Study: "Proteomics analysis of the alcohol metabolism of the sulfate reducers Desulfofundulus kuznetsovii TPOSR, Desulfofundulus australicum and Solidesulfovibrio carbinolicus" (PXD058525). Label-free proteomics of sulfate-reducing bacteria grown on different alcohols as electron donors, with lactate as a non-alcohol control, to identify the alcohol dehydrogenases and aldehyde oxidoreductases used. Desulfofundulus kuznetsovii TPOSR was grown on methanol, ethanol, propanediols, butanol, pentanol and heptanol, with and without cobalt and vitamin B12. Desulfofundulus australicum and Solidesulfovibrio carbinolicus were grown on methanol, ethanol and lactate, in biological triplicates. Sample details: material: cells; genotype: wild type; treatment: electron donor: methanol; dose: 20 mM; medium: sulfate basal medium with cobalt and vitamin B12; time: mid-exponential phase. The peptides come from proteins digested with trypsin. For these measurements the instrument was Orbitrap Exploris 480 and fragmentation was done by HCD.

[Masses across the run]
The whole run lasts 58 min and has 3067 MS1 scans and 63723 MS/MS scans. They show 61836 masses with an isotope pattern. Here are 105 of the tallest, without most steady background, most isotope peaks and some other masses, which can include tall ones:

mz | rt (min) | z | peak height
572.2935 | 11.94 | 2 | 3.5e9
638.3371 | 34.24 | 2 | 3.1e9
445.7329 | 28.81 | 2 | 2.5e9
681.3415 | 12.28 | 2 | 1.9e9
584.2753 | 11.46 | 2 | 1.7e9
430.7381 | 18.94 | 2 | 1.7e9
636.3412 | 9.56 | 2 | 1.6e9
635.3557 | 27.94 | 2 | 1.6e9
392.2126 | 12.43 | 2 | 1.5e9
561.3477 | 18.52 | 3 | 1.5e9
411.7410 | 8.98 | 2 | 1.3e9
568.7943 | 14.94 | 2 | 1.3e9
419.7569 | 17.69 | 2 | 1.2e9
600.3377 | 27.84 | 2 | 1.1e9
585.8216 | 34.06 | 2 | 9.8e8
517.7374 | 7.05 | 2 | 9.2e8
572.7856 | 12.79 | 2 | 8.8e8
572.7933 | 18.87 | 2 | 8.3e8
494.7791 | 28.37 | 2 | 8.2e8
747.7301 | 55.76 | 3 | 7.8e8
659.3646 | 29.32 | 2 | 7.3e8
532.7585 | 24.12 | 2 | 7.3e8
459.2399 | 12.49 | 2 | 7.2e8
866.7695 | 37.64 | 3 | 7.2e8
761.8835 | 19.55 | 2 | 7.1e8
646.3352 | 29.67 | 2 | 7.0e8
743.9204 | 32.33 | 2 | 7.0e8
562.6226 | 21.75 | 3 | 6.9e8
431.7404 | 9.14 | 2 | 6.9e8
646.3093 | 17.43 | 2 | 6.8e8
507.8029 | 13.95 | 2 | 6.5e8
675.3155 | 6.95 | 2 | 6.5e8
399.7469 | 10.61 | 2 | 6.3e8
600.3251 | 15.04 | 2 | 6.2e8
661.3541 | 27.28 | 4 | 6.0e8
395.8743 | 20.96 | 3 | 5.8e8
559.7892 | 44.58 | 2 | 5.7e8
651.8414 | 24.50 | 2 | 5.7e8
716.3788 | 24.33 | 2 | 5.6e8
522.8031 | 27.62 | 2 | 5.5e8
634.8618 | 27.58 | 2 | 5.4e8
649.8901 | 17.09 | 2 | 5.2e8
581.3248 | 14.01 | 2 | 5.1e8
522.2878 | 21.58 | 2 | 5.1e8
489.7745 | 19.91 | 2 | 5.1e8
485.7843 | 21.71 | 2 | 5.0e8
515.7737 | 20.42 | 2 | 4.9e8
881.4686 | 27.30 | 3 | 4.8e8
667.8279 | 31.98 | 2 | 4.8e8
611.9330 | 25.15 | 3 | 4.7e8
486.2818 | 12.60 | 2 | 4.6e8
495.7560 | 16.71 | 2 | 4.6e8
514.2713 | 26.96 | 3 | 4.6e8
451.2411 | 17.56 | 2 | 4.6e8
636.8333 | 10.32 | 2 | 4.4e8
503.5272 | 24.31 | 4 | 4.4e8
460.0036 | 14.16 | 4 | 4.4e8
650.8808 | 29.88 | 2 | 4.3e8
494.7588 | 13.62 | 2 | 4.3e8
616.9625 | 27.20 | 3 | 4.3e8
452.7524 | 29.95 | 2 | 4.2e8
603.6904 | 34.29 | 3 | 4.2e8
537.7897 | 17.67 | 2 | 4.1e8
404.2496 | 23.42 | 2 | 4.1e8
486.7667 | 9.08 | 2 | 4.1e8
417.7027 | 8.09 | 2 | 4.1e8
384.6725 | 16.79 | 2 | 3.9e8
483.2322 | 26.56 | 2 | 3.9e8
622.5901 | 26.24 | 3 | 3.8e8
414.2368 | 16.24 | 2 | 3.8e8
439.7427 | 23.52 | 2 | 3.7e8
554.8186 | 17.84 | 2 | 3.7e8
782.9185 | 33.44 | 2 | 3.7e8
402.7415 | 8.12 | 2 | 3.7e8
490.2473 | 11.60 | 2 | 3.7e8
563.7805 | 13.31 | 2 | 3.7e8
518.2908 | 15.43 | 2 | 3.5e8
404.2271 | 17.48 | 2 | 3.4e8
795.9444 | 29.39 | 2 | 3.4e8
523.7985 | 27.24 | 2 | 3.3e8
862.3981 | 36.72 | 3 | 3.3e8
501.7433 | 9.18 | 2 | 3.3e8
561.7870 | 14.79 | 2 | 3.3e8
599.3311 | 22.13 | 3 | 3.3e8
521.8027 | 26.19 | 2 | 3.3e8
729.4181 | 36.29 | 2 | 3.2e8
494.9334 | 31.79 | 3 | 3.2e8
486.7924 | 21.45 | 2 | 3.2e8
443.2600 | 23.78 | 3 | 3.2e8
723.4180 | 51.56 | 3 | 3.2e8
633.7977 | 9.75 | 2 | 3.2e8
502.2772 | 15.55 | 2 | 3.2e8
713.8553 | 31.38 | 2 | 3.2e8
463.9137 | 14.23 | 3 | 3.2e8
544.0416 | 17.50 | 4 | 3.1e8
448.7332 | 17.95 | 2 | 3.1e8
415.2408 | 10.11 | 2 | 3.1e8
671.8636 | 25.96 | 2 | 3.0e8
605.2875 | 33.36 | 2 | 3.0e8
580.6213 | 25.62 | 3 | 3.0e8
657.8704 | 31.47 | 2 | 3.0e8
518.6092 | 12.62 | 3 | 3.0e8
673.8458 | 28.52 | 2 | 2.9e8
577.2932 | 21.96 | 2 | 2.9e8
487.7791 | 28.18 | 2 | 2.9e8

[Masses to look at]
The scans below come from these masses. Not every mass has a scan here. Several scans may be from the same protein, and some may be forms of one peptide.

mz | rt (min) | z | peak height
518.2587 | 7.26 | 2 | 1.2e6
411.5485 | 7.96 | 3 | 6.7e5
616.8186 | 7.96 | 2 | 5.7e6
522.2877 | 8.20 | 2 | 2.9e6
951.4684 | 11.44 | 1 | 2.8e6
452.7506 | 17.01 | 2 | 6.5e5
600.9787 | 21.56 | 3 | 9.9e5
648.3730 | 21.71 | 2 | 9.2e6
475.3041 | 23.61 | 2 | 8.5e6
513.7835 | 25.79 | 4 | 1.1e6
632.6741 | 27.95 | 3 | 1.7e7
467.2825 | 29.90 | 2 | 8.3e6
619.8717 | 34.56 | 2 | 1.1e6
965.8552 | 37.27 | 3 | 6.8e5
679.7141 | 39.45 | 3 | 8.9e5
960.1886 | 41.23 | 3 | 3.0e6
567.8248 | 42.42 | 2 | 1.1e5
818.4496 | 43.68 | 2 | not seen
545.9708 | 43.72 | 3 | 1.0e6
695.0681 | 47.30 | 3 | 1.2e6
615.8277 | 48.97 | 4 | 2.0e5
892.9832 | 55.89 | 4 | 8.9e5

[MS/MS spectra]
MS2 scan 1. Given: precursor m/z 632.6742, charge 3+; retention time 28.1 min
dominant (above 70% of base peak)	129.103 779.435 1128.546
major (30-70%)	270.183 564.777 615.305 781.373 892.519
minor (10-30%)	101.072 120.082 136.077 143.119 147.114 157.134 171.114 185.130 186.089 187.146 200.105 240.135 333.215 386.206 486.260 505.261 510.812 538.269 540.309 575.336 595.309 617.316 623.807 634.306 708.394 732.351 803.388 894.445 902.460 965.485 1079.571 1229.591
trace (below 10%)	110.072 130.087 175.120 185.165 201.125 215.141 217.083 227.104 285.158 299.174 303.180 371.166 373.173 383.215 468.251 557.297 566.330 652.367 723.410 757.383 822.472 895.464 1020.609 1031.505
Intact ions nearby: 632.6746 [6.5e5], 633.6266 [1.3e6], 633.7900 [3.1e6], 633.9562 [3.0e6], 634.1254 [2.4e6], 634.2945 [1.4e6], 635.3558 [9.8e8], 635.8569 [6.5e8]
Peak assignments: 175.120: y1 | 383.215: y3 | 617.316: y5 | 732.351: y6 | 803.388: y7 | 902.460: y8 | 1031.505: y9 | 1128.546: y10 | 564.777: y10++ | 1229.591: y11 | 615.305: y11++ | 757.383: y14++ | 171.114: b2 | 270.183: b3 | 143.119: a2 | 285.158: internal GQV | 299.174: internal IGQ | 386.206: internal GQVT | 101.072: imm Q | 110.072: imm H | 136.077: imm Y
Assignment: LGVIGQVTPEVADAYHAR
Match probability: 99%
From: Phenylalanine--tRNA ligase beta subunit (pheT, A0A4V0YR52, Solidesulfovibrio carbinolicus)
Probably co-isolated: DEKIALFDSVK, 2+, precursor 632.84. Ions: 147.114: y1 | 333.215: y3 | 373.173: b3 | 486.260: b4 | 557.297: b5 | 595.309: y5 | 708.394: y6 | 779.435: y7 | 892.519: y8 | 1020.609: y9

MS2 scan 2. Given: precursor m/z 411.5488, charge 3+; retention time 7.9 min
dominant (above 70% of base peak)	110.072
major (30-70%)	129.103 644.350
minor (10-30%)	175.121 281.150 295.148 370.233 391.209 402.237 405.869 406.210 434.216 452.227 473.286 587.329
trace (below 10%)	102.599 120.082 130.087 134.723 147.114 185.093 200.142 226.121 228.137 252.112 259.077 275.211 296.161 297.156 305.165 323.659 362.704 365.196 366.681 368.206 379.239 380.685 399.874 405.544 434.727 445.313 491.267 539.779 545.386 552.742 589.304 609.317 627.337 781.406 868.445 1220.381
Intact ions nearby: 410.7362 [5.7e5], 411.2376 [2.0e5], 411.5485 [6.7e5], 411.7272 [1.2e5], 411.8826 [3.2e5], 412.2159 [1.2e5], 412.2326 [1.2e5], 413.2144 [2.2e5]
Peak assignments: 175.121: y1 | 473.286: y4 | 587.329: y5 | 644.350: y6 | 781.406: y7 | 391.209: y7++ | 868.445: y8 | 434.727: y8++ | 491.267: y9++ | 252.112: b2 | 365.196: b3 | 452.227: b4 | 295.148: b5++ | 323.659: b6++ | 380.685: b7++ | 539.779: y10-NH3++ | 434.216: b4-H2O | 405.544: precursor-H2O+++ | 405.869: precursor-NH3+++ | 200.142: internal NL-CO | 228.137: internal NL | 110.072: imm H
Assignment: HNLSHGNANLR
Match probability: 99%
From: Phenylalanine--tRNA ligase beta subunit (pheT, A0A4V0YR52, Solidesulfovibrio carbinolicus)

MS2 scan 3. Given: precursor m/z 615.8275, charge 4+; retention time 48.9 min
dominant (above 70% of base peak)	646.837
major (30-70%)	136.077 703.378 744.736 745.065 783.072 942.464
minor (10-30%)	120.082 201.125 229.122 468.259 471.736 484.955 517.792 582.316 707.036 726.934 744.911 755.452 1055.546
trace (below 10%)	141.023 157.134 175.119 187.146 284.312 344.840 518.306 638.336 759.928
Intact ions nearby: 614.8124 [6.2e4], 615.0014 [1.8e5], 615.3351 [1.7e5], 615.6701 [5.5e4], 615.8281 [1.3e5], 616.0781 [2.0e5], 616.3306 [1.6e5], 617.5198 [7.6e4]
Peak assignments: 175.119: y1 | 468.259: y8++ | 517.792: y9++ | 582.316: y10++ | 646.837: y11++ | 703.378: y12++ | 759.928: y13++ | 707.036: y18+++ | 744.736: y19+++ | 783.072: y20+++ | 229.122: b2 | 942.464: b8 | 471.736: b8++ | 1055.546: b9 | 638.336: y11-NH3++ | 201.125: a2 | 136.077: imm Y | 745.065: y19+++ isotope
Assignment: LDLEREADLIEEVGRVYGLDR
Match probability: 99%
From: Phenylalanine--tRNA ligase beta subunit (pheT, A0A4V0YR52, Solidesulfovibrio carbinolicus)

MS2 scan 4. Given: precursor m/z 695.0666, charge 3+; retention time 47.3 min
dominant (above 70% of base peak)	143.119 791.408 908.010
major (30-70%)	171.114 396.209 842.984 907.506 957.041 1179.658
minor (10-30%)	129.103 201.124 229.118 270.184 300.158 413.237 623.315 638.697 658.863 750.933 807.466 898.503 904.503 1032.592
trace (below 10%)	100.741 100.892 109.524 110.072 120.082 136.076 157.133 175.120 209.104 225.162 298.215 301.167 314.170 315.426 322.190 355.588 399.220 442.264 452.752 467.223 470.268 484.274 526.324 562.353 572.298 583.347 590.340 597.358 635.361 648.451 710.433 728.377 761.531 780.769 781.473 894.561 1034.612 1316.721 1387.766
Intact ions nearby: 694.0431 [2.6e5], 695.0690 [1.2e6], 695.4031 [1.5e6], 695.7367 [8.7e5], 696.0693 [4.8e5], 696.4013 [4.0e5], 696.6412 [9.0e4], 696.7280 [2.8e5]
Peak assignments: 175.120: y1 | 467.223: y3 | 623.315: y5 | 791.408: y7 | 396.209: y7++ | 904.503: y8 | 452.752: y8++ | 1032.592: y9 | 1179.658: y10 | 590.340: y10++ | 1316.721: y11 | 658.863: y11++ | 1387.766: y12 | 750.933: y13++ | 807.466: y14++ | 842.984: y15++ | 907.506: y16++ | 957.041: y17++ | 171.114: b2 | 270.184: b3 | 399.220: b4 | 470.268: b5 | 583.347: b6 | 898.503: y16-H2O++ | 143.119: a2 | 201.124: internal VE-CO | 209.104: internal AH | 229.118: internal VE | 298.215: internal ALI | 300.158: internal VEA | 322.190: internal IAH | 110.072: imm H | 120.082: imm F | 136.076: imm Y | 908.010: y16++ isotope
Assignment: GIVEALIAHFKLPAGVYER
Match probability: 99%
From: Phenylalanine--tRNA ligase beta subunit (pheT, A0A4V0YR52, Solidesulfovibrio carbinolicus)

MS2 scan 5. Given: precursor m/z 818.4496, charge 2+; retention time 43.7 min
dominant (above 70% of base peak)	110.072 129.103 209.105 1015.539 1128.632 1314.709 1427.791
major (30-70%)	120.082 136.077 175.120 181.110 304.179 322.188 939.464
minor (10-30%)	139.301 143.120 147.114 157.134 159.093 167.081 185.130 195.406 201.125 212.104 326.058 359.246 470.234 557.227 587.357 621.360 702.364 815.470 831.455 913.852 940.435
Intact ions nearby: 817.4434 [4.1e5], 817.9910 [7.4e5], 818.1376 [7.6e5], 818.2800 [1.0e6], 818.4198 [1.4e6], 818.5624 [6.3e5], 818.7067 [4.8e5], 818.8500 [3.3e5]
Peak assignments: 175.120: y1 | 359.246: y3 | 587.357: y5 | 815.470: y7 | 1015.539: y9 | 1128.632: y10 | 1314.709: y11 | 1427.791: y12 | 209.105: b2 | 322.188: b3 | 621.360: b5 | 304.179: b3-H2O | 181.110: a2 | 157.134: internal AL-CO | 185.130: internal AL | 110.072: imm H | 159.093: imm W
Assignment: HALWLAELDLDALR
Match probability: 99%
From: Phenylalanine--tRNA ligase beta subunit (pheT, A0A4V0YR52, Solidesulfovibrio carbinolicus)

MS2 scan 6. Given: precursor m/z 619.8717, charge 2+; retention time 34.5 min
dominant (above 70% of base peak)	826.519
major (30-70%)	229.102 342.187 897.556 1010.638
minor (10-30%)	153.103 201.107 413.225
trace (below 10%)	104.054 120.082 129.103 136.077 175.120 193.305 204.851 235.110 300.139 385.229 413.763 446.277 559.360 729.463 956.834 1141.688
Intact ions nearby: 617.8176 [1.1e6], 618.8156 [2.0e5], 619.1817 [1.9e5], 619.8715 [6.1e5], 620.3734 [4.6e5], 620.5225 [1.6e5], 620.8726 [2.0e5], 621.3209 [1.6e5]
Peak assignments: 175.120: y1 | 446.277: y4 | 559.360: y5 | 729.463: y7 | 826.519: y8 | 413.763: y8++ | 897.556: y9 | 1010.638: y10 | 1141.688: y11 | 229.102: b2 | 342.187: b3 | 413.225: b4 | 201.107: a2 | 385.229: a4 | 104.054: imm M
Assignment: PMLAPGLLATVR
Match probability: 99%
From: Phenylalanine--tRNA ligase beta subunit (pheT, A0A4V0YR52, Solidesulfovibrio carbinolicus)

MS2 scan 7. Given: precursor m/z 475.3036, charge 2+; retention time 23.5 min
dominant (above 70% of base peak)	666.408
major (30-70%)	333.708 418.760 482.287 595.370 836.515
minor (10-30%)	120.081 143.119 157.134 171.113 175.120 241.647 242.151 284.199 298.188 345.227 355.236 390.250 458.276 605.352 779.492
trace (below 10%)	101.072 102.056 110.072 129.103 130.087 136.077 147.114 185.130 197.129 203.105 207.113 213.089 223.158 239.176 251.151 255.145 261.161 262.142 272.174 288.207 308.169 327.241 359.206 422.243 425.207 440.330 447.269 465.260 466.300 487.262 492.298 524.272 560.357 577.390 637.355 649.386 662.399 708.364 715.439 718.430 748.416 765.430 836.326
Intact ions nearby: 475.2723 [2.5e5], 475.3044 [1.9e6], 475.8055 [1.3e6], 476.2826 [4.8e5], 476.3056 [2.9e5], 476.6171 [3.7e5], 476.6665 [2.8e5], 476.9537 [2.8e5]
Peak assignments: 175.120: y1 | 288.207: y2 | 345.227: y3 | 482.287: y4 | 241.647: y4++ | 595.370: y5 | 298.188: y5++ | 666.408: y6 | 333.708: y6++ | 779.492: y7 | 390.250: y7++ | 836.515: y8 | 418.760: y8++ | 171.113: b2 | 284.199: b3 | 355.236: b4 | 662.399: b7 | 465.260: y4-NH3 | 649.386: y6-NH3 | 143.119: a2 | 327.241: a4 | 466.300: precursor-H2O++ | 157.134: internal IA-CO | 185.130: internal IA | 223.158: internal LH-CO | 242.151: internal GIA | 251.151: internal LH | 110.072: imm H
Assignment: LGIALHGLR
Match probability: 99%
From: Phenylalanine--tRNA ligase beta subunit (pheT, A0A4V0YR52, Solidesulfovibrio carbinolicus)

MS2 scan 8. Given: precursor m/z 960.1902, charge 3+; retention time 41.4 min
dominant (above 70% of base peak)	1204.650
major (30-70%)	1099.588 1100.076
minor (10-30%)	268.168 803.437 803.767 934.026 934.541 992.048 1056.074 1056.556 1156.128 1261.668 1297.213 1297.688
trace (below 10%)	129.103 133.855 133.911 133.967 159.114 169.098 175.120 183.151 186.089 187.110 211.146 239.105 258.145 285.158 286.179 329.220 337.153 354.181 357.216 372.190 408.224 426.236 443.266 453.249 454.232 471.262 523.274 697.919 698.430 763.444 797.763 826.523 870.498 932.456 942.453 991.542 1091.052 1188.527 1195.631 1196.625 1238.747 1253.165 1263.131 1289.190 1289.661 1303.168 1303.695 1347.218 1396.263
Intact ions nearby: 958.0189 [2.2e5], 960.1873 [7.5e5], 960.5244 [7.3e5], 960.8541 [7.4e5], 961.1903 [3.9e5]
Peak assignments: 175.120: y1 | 826.523: y8 | 1238.747: y12 | 697.919: y13++ | 763.444: y14++ | 934.026: y17++ | 991.542: y18++ | 1056.074: y19++ | 1099.588: y20++ | 1156.128: y21++ | 1204.650: y22++ | 1261.668: y23++ | 1297.213: y24++ | 187.110: b2 | 286.179: b3 | 357.216: b4 | 471.262: b5 | 1303.168: b25++ | 1091.052: y20-NH3++ | 1195.631: y22-H2O++ | 1253.165: y23-NH3++ | 169.098: b2-H2O | 268.168: b3-H2O | 453.249: b5-H2O | 454.232: b5-NH3 | 159.114: a2 | 329.220: a4 | 443.266: a5 | 183.151: internal PL-CO | 186.089: internal AN | 211.146: internal PL | 258.145: internal SVA | 285.158: internal VAN | 372.190: internal SVAN | 992.048: y18++ isotope
Assignment: VSVANPLSEDQNVMRPMLAPGLLATVR
Match probability: 99%
From: Phenylalanine--tRNA ligase beta subunit (pheT, A0A4V0YR52, Solidesulfovibrio carbinolicus)

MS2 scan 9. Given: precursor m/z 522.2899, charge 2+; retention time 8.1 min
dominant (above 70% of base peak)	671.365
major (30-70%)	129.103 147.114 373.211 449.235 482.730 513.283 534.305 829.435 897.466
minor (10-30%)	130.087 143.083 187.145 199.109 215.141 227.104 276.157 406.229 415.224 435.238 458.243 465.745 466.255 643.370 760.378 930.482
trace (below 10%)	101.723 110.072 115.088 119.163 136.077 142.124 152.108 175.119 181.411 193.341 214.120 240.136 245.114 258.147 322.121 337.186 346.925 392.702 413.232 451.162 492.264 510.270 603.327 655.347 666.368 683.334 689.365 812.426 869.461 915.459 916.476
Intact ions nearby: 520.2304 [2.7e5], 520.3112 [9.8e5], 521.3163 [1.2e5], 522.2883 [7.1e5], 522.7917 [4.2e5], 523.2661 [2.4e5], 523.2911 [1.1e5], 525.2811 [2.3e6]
Peak assignments: 147.114: y1 | 276.157: y2 | 373.211: y3 | 510.270: y4 | 666.368: y5 | 829.435: y6 | 415.224: y6++ | 930.482: y7 | 465.745: y7++ | 215.141: b2 | 534.305: b4 | 671.365: b5 | 897.466: b7 | 449.235: b7++ | 129.103: y1-H2O | 130.087: y1-NH3 | 258.147: y2-H2O | 492.264: y4-H2O | 187.145: a2 | 643.370: a5 | 513.283: precursor-H2O++ | 199.109: internal PE-CO | 227.104: internal PE | 110.072: imm H | 136.077: imm Y
Assignment: LTYRHPEK
Match probability: 99%
From: Phenylalanine--tRNA ligase beta subunit (pheT, A0A4V0YR52, Solidesulfovibrio carbinolicus)

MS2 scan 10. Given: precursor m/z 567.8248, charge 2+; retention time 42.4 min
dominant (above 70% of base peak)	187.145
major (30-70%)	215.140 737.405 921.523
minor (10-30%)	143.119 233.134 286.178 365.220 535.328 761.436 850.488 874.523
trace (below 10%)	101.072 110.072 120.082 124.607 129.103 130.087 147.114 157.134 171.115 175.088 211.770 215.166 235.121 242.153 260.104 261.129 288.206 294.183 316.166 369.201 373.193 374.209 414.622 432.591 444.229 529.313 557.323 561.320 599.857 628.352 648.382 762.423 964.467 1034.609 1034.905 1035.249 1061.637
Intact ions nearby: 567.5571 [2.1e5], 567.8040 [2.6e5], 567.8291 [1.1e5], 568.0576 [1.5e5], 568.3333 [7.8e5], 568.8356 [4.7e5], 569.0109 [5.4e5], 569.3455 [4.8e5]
Peak assignments: 288.206: y2 | 561.320: y4 | 761.436: y6 | 874.523: y7 | 261.129: b2 | 233.134: a2
Assignment: M[+15.9949]LLSLSWLR
Match probability: 90%
From: Phenylalanine--tRNA ligase beta subunit (pheT, A0A4V0YR52, Solidesulfovibrio carbinolicus)

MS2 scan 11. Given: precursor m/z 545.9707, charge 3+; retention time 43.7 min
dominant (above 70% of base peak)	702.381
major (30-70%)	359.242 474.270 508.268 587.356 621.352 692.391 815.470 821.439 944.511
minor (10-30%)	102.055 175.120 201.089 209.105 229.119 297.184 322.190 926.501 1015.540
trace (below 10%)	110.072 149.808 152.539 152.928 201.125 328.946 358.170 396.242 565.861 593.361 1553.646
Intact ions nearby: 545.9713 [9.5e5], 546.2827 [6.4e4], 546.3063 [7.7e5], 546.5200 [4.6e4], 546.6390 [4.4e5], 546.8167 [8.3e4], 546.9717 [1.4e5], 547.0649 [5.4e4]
Same neutral mass as scan 5, in a different charge state and at about the same time. The peaks in common include scan 5's b2, b3, b5, y1, y3, y5, y7 and y9.
Peak assignments: 175.120: y1 | 359.242: y3 | 474.270: y4 | 587.356: y5 | 702.381: y6 | 815.470: y7 | 944.511: y8 | 1015.540: y9 | 209.105: b2 | 322.190: b3 | 508.268: b4 | 621.352: b5 | 692.391: b6 | 821.439: b7 | 926.501: y8-H2O | 593.361: a5 | 201.089: internal AE | 201.125: internal LD-CO | 229.119: internal LD | 102.055: imm E | 110.072: imm H
Assignment: HALWLAELDLDALR
Match probability: 99%
From: Phenylalanine--tRNA ligase beta subunit (pheT, A0A4V0YR52, Solidesulfovibrio carbinolicus)

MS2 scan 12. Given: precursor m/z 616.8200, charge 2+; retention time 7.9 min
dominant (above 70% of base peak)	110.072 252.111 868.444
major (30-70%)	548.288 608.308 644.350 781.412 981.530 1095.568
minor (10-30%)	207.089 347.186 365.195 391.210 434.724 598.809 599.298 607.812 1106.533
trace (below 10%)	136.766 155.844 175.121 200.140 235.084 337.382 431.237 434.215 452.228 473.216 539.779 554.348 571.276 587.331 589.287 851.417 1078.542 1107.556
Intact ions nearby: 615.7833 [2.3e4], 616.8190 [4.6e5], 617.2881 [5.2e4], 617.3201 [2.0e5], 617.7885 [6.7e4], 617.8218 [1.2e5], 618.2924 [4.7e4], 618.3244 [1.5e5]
Same neutral mass as scan 2, in a different charge state and at about the same time. Recurring here: scan 2's b4, y1, y5, y6, y7, y7++, y8 and y8++.
Peak assignments: 175.121: y1 | 587.331: y5 | 644.350: y6 | 781.412: y7 | 391.210: y7++ | 868.444: y8 | 434.724: y8++ | 981.530: y9 | 1095.568: y10 | 548.288: y10++ | 252.111: b2 | 365.195: b3 | 452.228: b4 | 589.287: b5 | 473.216: b9++ | 851.417: y8-NH3 | 1078.542: y10-NH3 | 539.779: y10-NH3++ | 235.084: b2-NH3 | 347.186: b3-H2O | 434.215: b4-H2O | 571.276: b5-H2O | 607.812: precursor-H2O++ | 608.308: precursor-NH3++ | 110.072: imm H
Assignment: HNLSHGNANLR
Match probability: 99%
From: Phenylalanine--tRNA ligase beta subunit (pheT, A0A4V0YR52, Solidesulfovibrio carbinolicus)

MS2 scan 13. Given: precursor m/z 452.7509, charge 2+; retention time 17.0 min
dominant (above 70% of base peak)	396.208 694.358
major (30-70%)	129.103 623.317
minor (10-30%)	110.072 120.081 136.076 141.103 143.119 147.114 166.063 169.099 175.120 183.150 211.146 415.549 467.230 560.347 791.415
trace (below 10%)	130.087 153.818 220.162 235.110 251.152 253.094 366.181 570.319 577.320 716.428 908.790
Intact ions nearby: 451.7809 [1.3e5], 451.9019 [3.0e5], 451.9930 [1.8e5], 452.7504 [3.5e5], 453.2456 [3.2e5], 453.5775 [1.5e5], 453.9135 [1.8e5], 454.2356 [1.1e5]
Relative to scan 4, the neutral mass is about 1178.69 Da lighter. Recurring here: that scan's y1, y3, y5, y7 and y7++.
Peak assignments: 175.120: y1 | 467.230: y3 | 623.317: y5 | 694.358: y6 | 791.415: y7 | 396.208: y7++ | 211.146: b2 | 183.150: a2 | 141.103: internal PA-CO | 169.099: internal PA | 136.076: imm Y
Assignment: LPAGVYER
Match probability: 90%
From: Phenylalanine--tRNA ligase beta subunit (pheT, A0A4V0YR52, Solidesulfovibrio carbinolicus)

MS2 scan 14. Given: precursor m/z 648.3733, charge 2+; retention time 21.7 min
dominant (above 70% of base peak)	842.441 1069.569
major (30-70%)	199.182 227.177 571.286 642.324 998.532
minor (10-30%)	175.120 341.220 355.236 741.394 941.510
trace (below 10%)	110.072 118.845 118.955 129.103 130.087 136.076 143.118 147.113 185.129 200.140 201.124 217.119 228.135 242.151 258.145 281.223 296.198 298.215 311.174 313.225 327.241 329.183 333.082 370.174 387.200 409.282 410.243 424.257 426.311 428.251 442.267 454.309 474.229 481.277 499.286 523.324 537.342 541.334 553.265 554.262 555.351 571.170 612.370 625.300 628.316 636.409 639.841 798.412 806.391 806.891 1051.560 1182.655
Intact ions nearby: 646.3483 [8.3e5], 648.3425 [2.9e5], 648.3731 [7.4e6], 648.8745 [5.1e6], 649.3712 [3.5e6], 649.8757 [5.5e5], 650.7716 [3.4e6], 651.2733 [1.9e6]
Peak assignments: 175.120: y1 | 387.200: y3 | 474.229: y4 | 571.286: y5 | 642.324: y6 | 741.394: y7 | 842.441: y8 | 941.510: y9 | 998.532: y10 | 1069.569: y11 | 1182.655: y12 | 227.177: b2 | 298.215: b3 | 355.236: b4 | 454.309: b5 | 555.351: b6 | 370.174: y3-NH3 | 554.262: y5-NH3 | 625.300: y6-NH3 | 1051.560: y11-H2O | 537.342: b6-H2O | 636.409: b7-H2O | 199.182: a2 | 327.241: a4 | 426.311: a5 | 185.129: internal IA | 201.124: internal VT | 228.135: internal AGV | 242.151: internal IAG | 258.145: internal GVT | 329.183: internal AGVT | 341.220: internal IAGV
Assignment: IIAGVTVAPSPDR
Match probability: 99%
From: Phenylalanine--tRNA ligase beta subunit (pheT, A0A4V0YR52, Solidesulfovibrio carbinolicus)

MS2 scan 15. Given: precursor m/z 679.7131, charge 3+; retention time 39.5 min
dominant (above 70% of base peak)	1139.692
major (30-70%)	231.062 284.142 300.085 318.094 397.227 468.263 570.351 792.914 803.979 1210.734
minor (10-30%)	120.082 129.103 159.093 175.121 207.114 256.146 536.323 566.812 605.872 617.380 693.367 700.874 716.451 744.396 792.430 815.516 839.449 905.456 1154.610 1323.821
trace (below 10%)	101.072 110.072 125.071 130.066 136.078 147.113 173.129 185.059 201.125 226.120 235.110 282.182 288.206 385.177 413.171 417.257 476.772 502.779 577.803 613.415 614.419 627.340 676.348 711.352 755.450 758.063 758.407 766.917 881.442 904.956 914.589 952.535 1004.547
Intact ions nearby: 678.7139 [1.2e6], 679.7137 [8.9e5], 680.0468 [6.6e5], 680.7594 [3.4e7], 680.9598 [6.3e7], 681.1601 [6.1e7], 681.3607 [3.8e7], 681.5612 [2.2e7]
Peak assignments: 175.121: y1 | 417.257: y4 | 617.380: y6 | 716.451: y7 | 815.516: y8 | 914.589: y9 | 1139.692: y11 | 570.351: y11++ | 1210.734: y12 | 605.872: y12++ | 1323.821: y13 | 755.450: y14++ | 803.979: y15++ | 231.062: b2 | 318.094: b3 | 952.535: y18-H2O++ | 300.085: b3-H2O | 413.171: b4-H2O | 173.129: internal SL-CO | 201.125: internal SL | 226.120: internal PQ | 256.146: internal PW-CO | 282.182: internal LAP | 284.142: internal PW | 397.227: internal LPW | 468.263: internal PWLA | 101.072: imm Q | 159.093: imm W
Assignment: DDSLPWLAPQVVVTVGGKR
Match probability: 99%
From: Phenylalanine--tRNA ligase beta subunit (pheT, A0A4V0YR52, Solidesulfovibrio carbinolicus)

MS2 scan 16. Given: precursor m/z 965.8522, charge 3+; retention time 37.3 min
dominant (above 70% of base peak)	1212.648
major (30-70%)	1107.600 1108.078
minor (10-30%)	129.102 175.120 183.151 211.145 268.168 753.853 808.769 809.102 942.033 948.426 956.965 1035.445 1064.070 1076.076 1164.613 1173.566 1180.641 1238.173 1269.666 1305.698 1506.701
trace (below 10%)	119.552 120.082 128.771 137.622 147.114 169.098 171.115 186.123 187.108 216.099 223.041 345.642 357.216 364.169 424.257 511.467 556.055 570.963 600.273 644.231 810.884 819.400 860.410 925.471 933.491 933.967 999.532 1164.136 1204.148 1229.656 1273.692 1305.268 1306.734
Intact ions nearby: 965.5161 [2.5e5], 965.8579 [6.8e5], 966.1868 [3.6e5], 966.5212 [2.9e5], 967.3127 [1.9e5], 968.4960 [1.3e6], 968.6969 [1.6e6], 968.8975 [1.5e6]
Peak assignments: 175.120: y1 | 942.033: y17++ | 999.532: y18++ | 1064.070: y19++ | 1107.600: y20++ | 1164.136: y21++ | 1212.648: y22++ | 1269.666: y23++ | 187.108: b2 | 357.216: b4 | 1204.148: y22-NH3++ | 169.098: b2-H2O | 268.168: b3-H2O
Assignment: VSVANPLSEDQNVMRPMLAP[+15.9949]GLLATVR isolated at M+1
Match probability: 35%
Other possibilities: VSVANPLSEDQNVMRPM[+15.9949]LAPGLLATVR isolated at M+1, probability 30%; VSVANPLSEDQNVM[+15.9949]RPMLAPGLLATVR isolated at M+1, probability 20%
Positional isomers that this scan does not fully resolve.
From: Phenylalanine--tRNA ligase beta subunit (pheT, A0A4V0YR52, Solidesulfovibrio carbinolicus)

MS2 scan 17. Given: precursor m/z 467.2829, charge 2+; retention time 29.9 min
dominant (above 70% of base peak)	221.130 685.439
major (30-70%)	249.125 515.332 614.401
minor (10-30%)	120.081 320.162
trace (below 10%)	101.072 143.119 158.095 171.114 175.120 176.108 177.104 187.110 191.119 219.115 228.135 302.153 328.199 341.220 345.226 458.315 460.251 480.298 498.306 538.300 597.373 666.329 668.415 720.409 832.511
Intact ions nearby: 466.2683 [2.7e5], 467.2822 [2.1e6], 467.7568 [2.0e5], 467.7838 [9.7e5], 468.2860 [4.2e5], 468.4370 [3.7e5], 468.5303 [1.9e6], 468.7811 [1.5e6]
Peak assignments: 175.120: y1 | 345.226: y3 | 458.315: y4 | 515.332: y5 | 614.401: y6 | 685.439: y7 | 832.511: y8 | 249.125: b2 | 320.162: b3 | 158.095: y1-NH3 | 328.199: y3-NH3 | 498.306: y5-NH3 | 597.373: y6-NH3 | 668.415: y7-NH3 | 302.153: b3-H2O | 221.130: a2 | 143.119: internal AV-CO | 171.114: internal AV | 191.119: internal FA-CO | 219.115: internal FA | 228.135: internal AVG | 341.220: internal AVGL | 120.081: imm F
Assignment: TFAVGLGLR
Match probability: 99%
From: Phenylalanine--tRNA ligase beta subunit (pheT, A0A4V0YR52, Solidesulfovibrio carbinolicus)

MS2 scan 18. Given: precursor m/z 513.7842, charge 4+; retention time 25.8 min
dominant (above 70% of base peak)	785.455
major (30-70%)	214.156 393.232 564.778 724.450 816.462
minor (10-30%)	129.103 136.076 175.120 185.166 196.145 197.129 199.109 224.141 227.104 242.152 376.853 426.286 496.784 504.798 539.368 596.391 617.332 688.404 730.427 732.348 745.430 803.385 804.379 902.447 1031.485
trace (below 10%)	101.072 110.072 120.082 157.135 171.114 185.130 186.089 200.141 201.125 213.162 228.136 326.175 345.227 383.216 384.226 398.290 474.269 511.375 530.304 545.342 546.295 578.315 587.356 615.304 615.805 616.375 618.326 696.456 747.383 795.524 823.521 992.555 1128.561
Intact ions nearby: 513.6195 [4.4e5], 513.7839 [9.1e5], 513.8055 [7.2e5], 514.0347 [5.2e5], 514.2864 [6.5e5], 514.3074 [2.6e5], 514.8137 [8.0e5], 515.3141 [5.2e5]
Relative to scan 1, this peptide measures about 156.11 Da heavier. Shared peaks include scan 1's y3, y6, y7, y8, y9, y10, y10++ and y11++. Shifted by that mass: scan 1's b3 to 426.286 (b4 here).
Peak assignments: 175.120: y1 | 383.216: y3 | 732.348: y6 | 803.385: y7 | 902.447: y8 | 1031.485: y9 | 1128.561: y10 | 564.778: y10++ | 376.853: y10+++ | 615.304: y11++ | 426.286: b4 | 539.368: b5 | 596.391: b6 | 724.450: b7 | 823.521: b8 | 398.290: a4 | 511.375: a5 | 696.456: a7 | 795.524: a8 | 326.175: internal PEV | 101.072: imm Q | 110.072: imm H | 136.076: imm Y | 615.805: y11++ isotope
Assignment: RLGVIGQVTPEVADAYHAR
Match probability: 99%
From: Phenylalanine--tRNA ligase beta subunit (pheT, A0A4V0YR52, Solidesulfovibrio carbinolicus)

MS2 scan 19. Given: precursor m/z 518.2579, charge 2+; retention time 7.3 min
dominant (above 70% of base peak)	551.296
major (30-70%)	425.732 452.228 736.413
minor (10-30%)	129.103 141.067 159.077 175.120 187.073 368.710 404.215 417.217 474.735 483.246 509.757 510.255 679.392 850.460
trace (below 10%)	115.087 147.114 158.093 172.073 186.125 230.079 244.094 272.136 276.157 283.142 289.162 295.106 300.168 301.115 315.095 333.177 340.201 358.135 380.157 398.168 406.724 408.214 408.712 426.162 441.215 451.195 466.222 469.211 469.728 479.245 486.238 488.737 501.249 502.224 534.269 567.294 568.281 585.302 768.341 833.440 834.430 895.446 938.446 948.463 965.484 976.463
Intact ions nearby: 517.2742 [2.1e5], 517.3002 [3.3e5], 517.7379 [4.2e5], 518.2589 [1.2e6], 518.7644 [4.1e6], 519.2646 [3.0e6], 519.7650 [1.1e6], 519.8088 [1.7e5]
Peak assignments: no assignments
Assignment: no confident match

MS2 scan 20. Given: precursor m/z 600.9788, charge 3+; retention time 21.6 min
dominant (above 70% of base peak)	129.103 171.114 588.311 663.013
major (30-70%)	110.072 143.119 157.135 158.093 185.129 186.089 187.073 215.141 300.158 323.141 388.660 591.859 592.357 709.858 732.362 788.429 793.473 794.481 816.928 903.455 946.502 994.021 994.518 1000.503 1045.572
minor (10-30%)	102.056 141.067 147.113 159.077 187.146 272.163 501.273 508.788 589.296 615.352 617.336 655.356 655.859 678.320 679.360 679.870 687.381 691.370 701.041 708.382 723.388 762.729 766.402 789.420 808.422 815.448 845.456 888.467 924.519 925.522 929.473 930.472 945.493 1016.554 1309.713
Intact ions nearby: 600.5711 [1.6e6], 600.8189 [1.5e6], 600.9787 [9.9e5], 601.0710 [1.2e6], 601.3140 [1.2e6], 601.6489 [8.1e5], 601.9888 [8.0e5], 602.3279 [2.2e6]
Peak assignments: 147.113: y1 | 617.336: y5 | 732.362: y6 | 845.456: y7 | 946.502: y8 | 1045.572: y9 | 615.352: y11++ | 679.870: y12++ | 708.382: y13++ | 808.422: y15++ | 186.089: b2 | 129.103: y1-H2O | 929.473: y8-NH3 | 158.093: a2 | 102.056: imm E | 930.472: y8-NH3 isotope
Assignment: NAAEGEAIVTLDGQERK
Match probability: 99%
From: Phenylalanine--tRNA ligase beta subunit (pheT, A0A4V0YR52, Solidesulfovibrio carbinolicus)

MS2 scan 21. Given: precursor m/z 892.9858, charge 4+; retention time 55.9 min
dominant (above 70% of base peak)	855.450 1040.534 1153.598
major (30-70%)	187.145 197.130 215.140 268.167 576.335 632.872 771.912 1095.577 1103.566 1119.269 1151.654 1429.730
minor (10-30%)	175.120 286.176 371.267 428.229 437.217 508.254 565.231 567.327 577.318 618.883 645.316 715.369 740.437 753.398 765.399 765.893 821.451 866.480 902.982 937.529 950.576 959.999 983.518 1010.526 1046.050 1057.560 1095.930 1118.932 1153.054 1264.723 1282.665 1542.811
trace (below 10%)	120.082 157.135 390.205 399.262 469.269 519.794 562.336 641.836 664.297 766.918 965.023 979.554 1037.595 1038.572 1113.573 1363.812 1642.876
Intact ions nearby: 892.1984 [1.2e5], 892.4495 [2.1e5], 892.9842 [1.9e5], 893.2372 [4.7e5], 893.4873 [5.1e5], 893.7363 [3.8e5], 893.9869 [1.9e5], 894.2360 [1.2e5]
Peak assignments: 175.120: y1 | 437.217: y3 | 508.254: y4 | 645.316: y5 | 855.450: y7 | 428.229: y7++ | 983.518: y8 | 1040.534: y9 | 1153.598: y10 | 577.318: y10++ | 1282.665: y11 | 641.836: y11++ | 1429.730: y12 | 715.369: y12++ | 1542.811: y13 | 771.912: y13++ | 821.451: y14++ | 902.982: y15++ | 959.999: y16++ | 1010.526: y17++ | 1046.050: y18++ | 1103.566: y19++ | 1057.560: y28+++ | 1118.932: y30+++ | 215.140: b2 | 286.176: b3 | 399.262: b4 | 740.437: b7 | 950.576: b9 | 1151.654: b11 | 576.335: b11++ | 1264.723: b12 | 632.872: b12++ | 1363.812: b13 | 197.130: b2-H2O | 268.167: b3-H2O | 567.327: b11-H2O++ | 766.918: b15-NH3++ | 187.145: a2 | 371.267: a4 | 390.205: internal LFE | 120.082: imm F | 1119.269: y30+++ isotope
Assignment: LTAIGQRPISNIVDATNYVLFELGQPLHAFDR
Match probability: 99%
From: Phenylalanine--tRNA ligase beta subunit (pheT, A0A4V0YR52, Solidesulfovibrio carbinolicus)

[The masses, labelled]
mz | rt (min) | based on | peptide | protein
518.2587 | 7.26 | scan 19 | not assigned | -
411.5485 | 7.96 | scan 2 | HNLSHGNANLR | pheT
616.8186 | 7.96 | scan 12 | HNLSHGNANLR | pheT
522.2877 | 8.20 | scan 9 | LTYRHPEK | pheT
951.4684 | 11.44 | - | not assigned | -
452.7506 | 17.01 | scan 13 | LPAGVYER | pheT
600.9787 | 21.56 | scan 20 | NAAEGEAIVTLDGQERK | pheT
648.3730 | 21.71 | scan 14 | IIAGVTVAPSPDR | pheT
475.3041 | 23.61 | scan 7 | LGIALHGLR | pheT
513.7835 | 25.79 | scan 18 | RLGVIGQVTPEVADAYHAR | pheT
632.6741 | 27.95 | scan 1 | LGVIGQVTPEVADAYHAR | pheT
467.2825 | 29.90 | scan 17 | TFAVGLGLR | pheT
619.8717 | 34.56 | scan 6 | PMLAPGLLATVR | pheT
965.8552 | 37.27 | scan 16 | VSVANPLSEDQNVMRPMLAP[+15.9949]GLLATVR isolated at M+1 (site uncertain) | pheT
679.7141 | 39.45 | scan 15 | DDSLPWLAPQVVVTVGGKR | pheT
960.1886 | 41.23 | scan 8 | VSVANPLSEDQNVMRPMLAPGLLATVR | pheT
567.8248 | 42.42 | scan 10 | M[+15.9949]LLSLSWLR | pheT
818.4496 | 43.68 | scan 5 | HALWLAELDLDALR | pheT
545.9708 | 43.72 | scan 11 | HALWLAELDLDALR | pheT
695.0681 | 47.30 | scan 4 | GIVEALIAHFKLPAGVYER | pheT
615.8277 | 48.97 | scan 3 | LDLEREADLIEEVGRVYGLDR | pheT
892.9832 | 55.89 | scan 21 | LTAIGQRPISNIVDATNYVLFELGQPLHAFDR | pheT

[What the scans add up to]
- Scans 1, 2, 3, 4, 5, 6, 7, 8, 9, 10, 11, 12, 13, 14, 15, 16, 17, 18, 20 and 21: 17 peptides of Phenylalanine--tRNA ligase beta subunit (pheT, A0A4V0YR52, Solidesulfovibrio carbinolicus). These scans cover residues 1-9, 223-235, 240-271, 283-299, 457-477, 506-514, 538-575, 599-607, 627-696 and 767-774 of its 801 residues.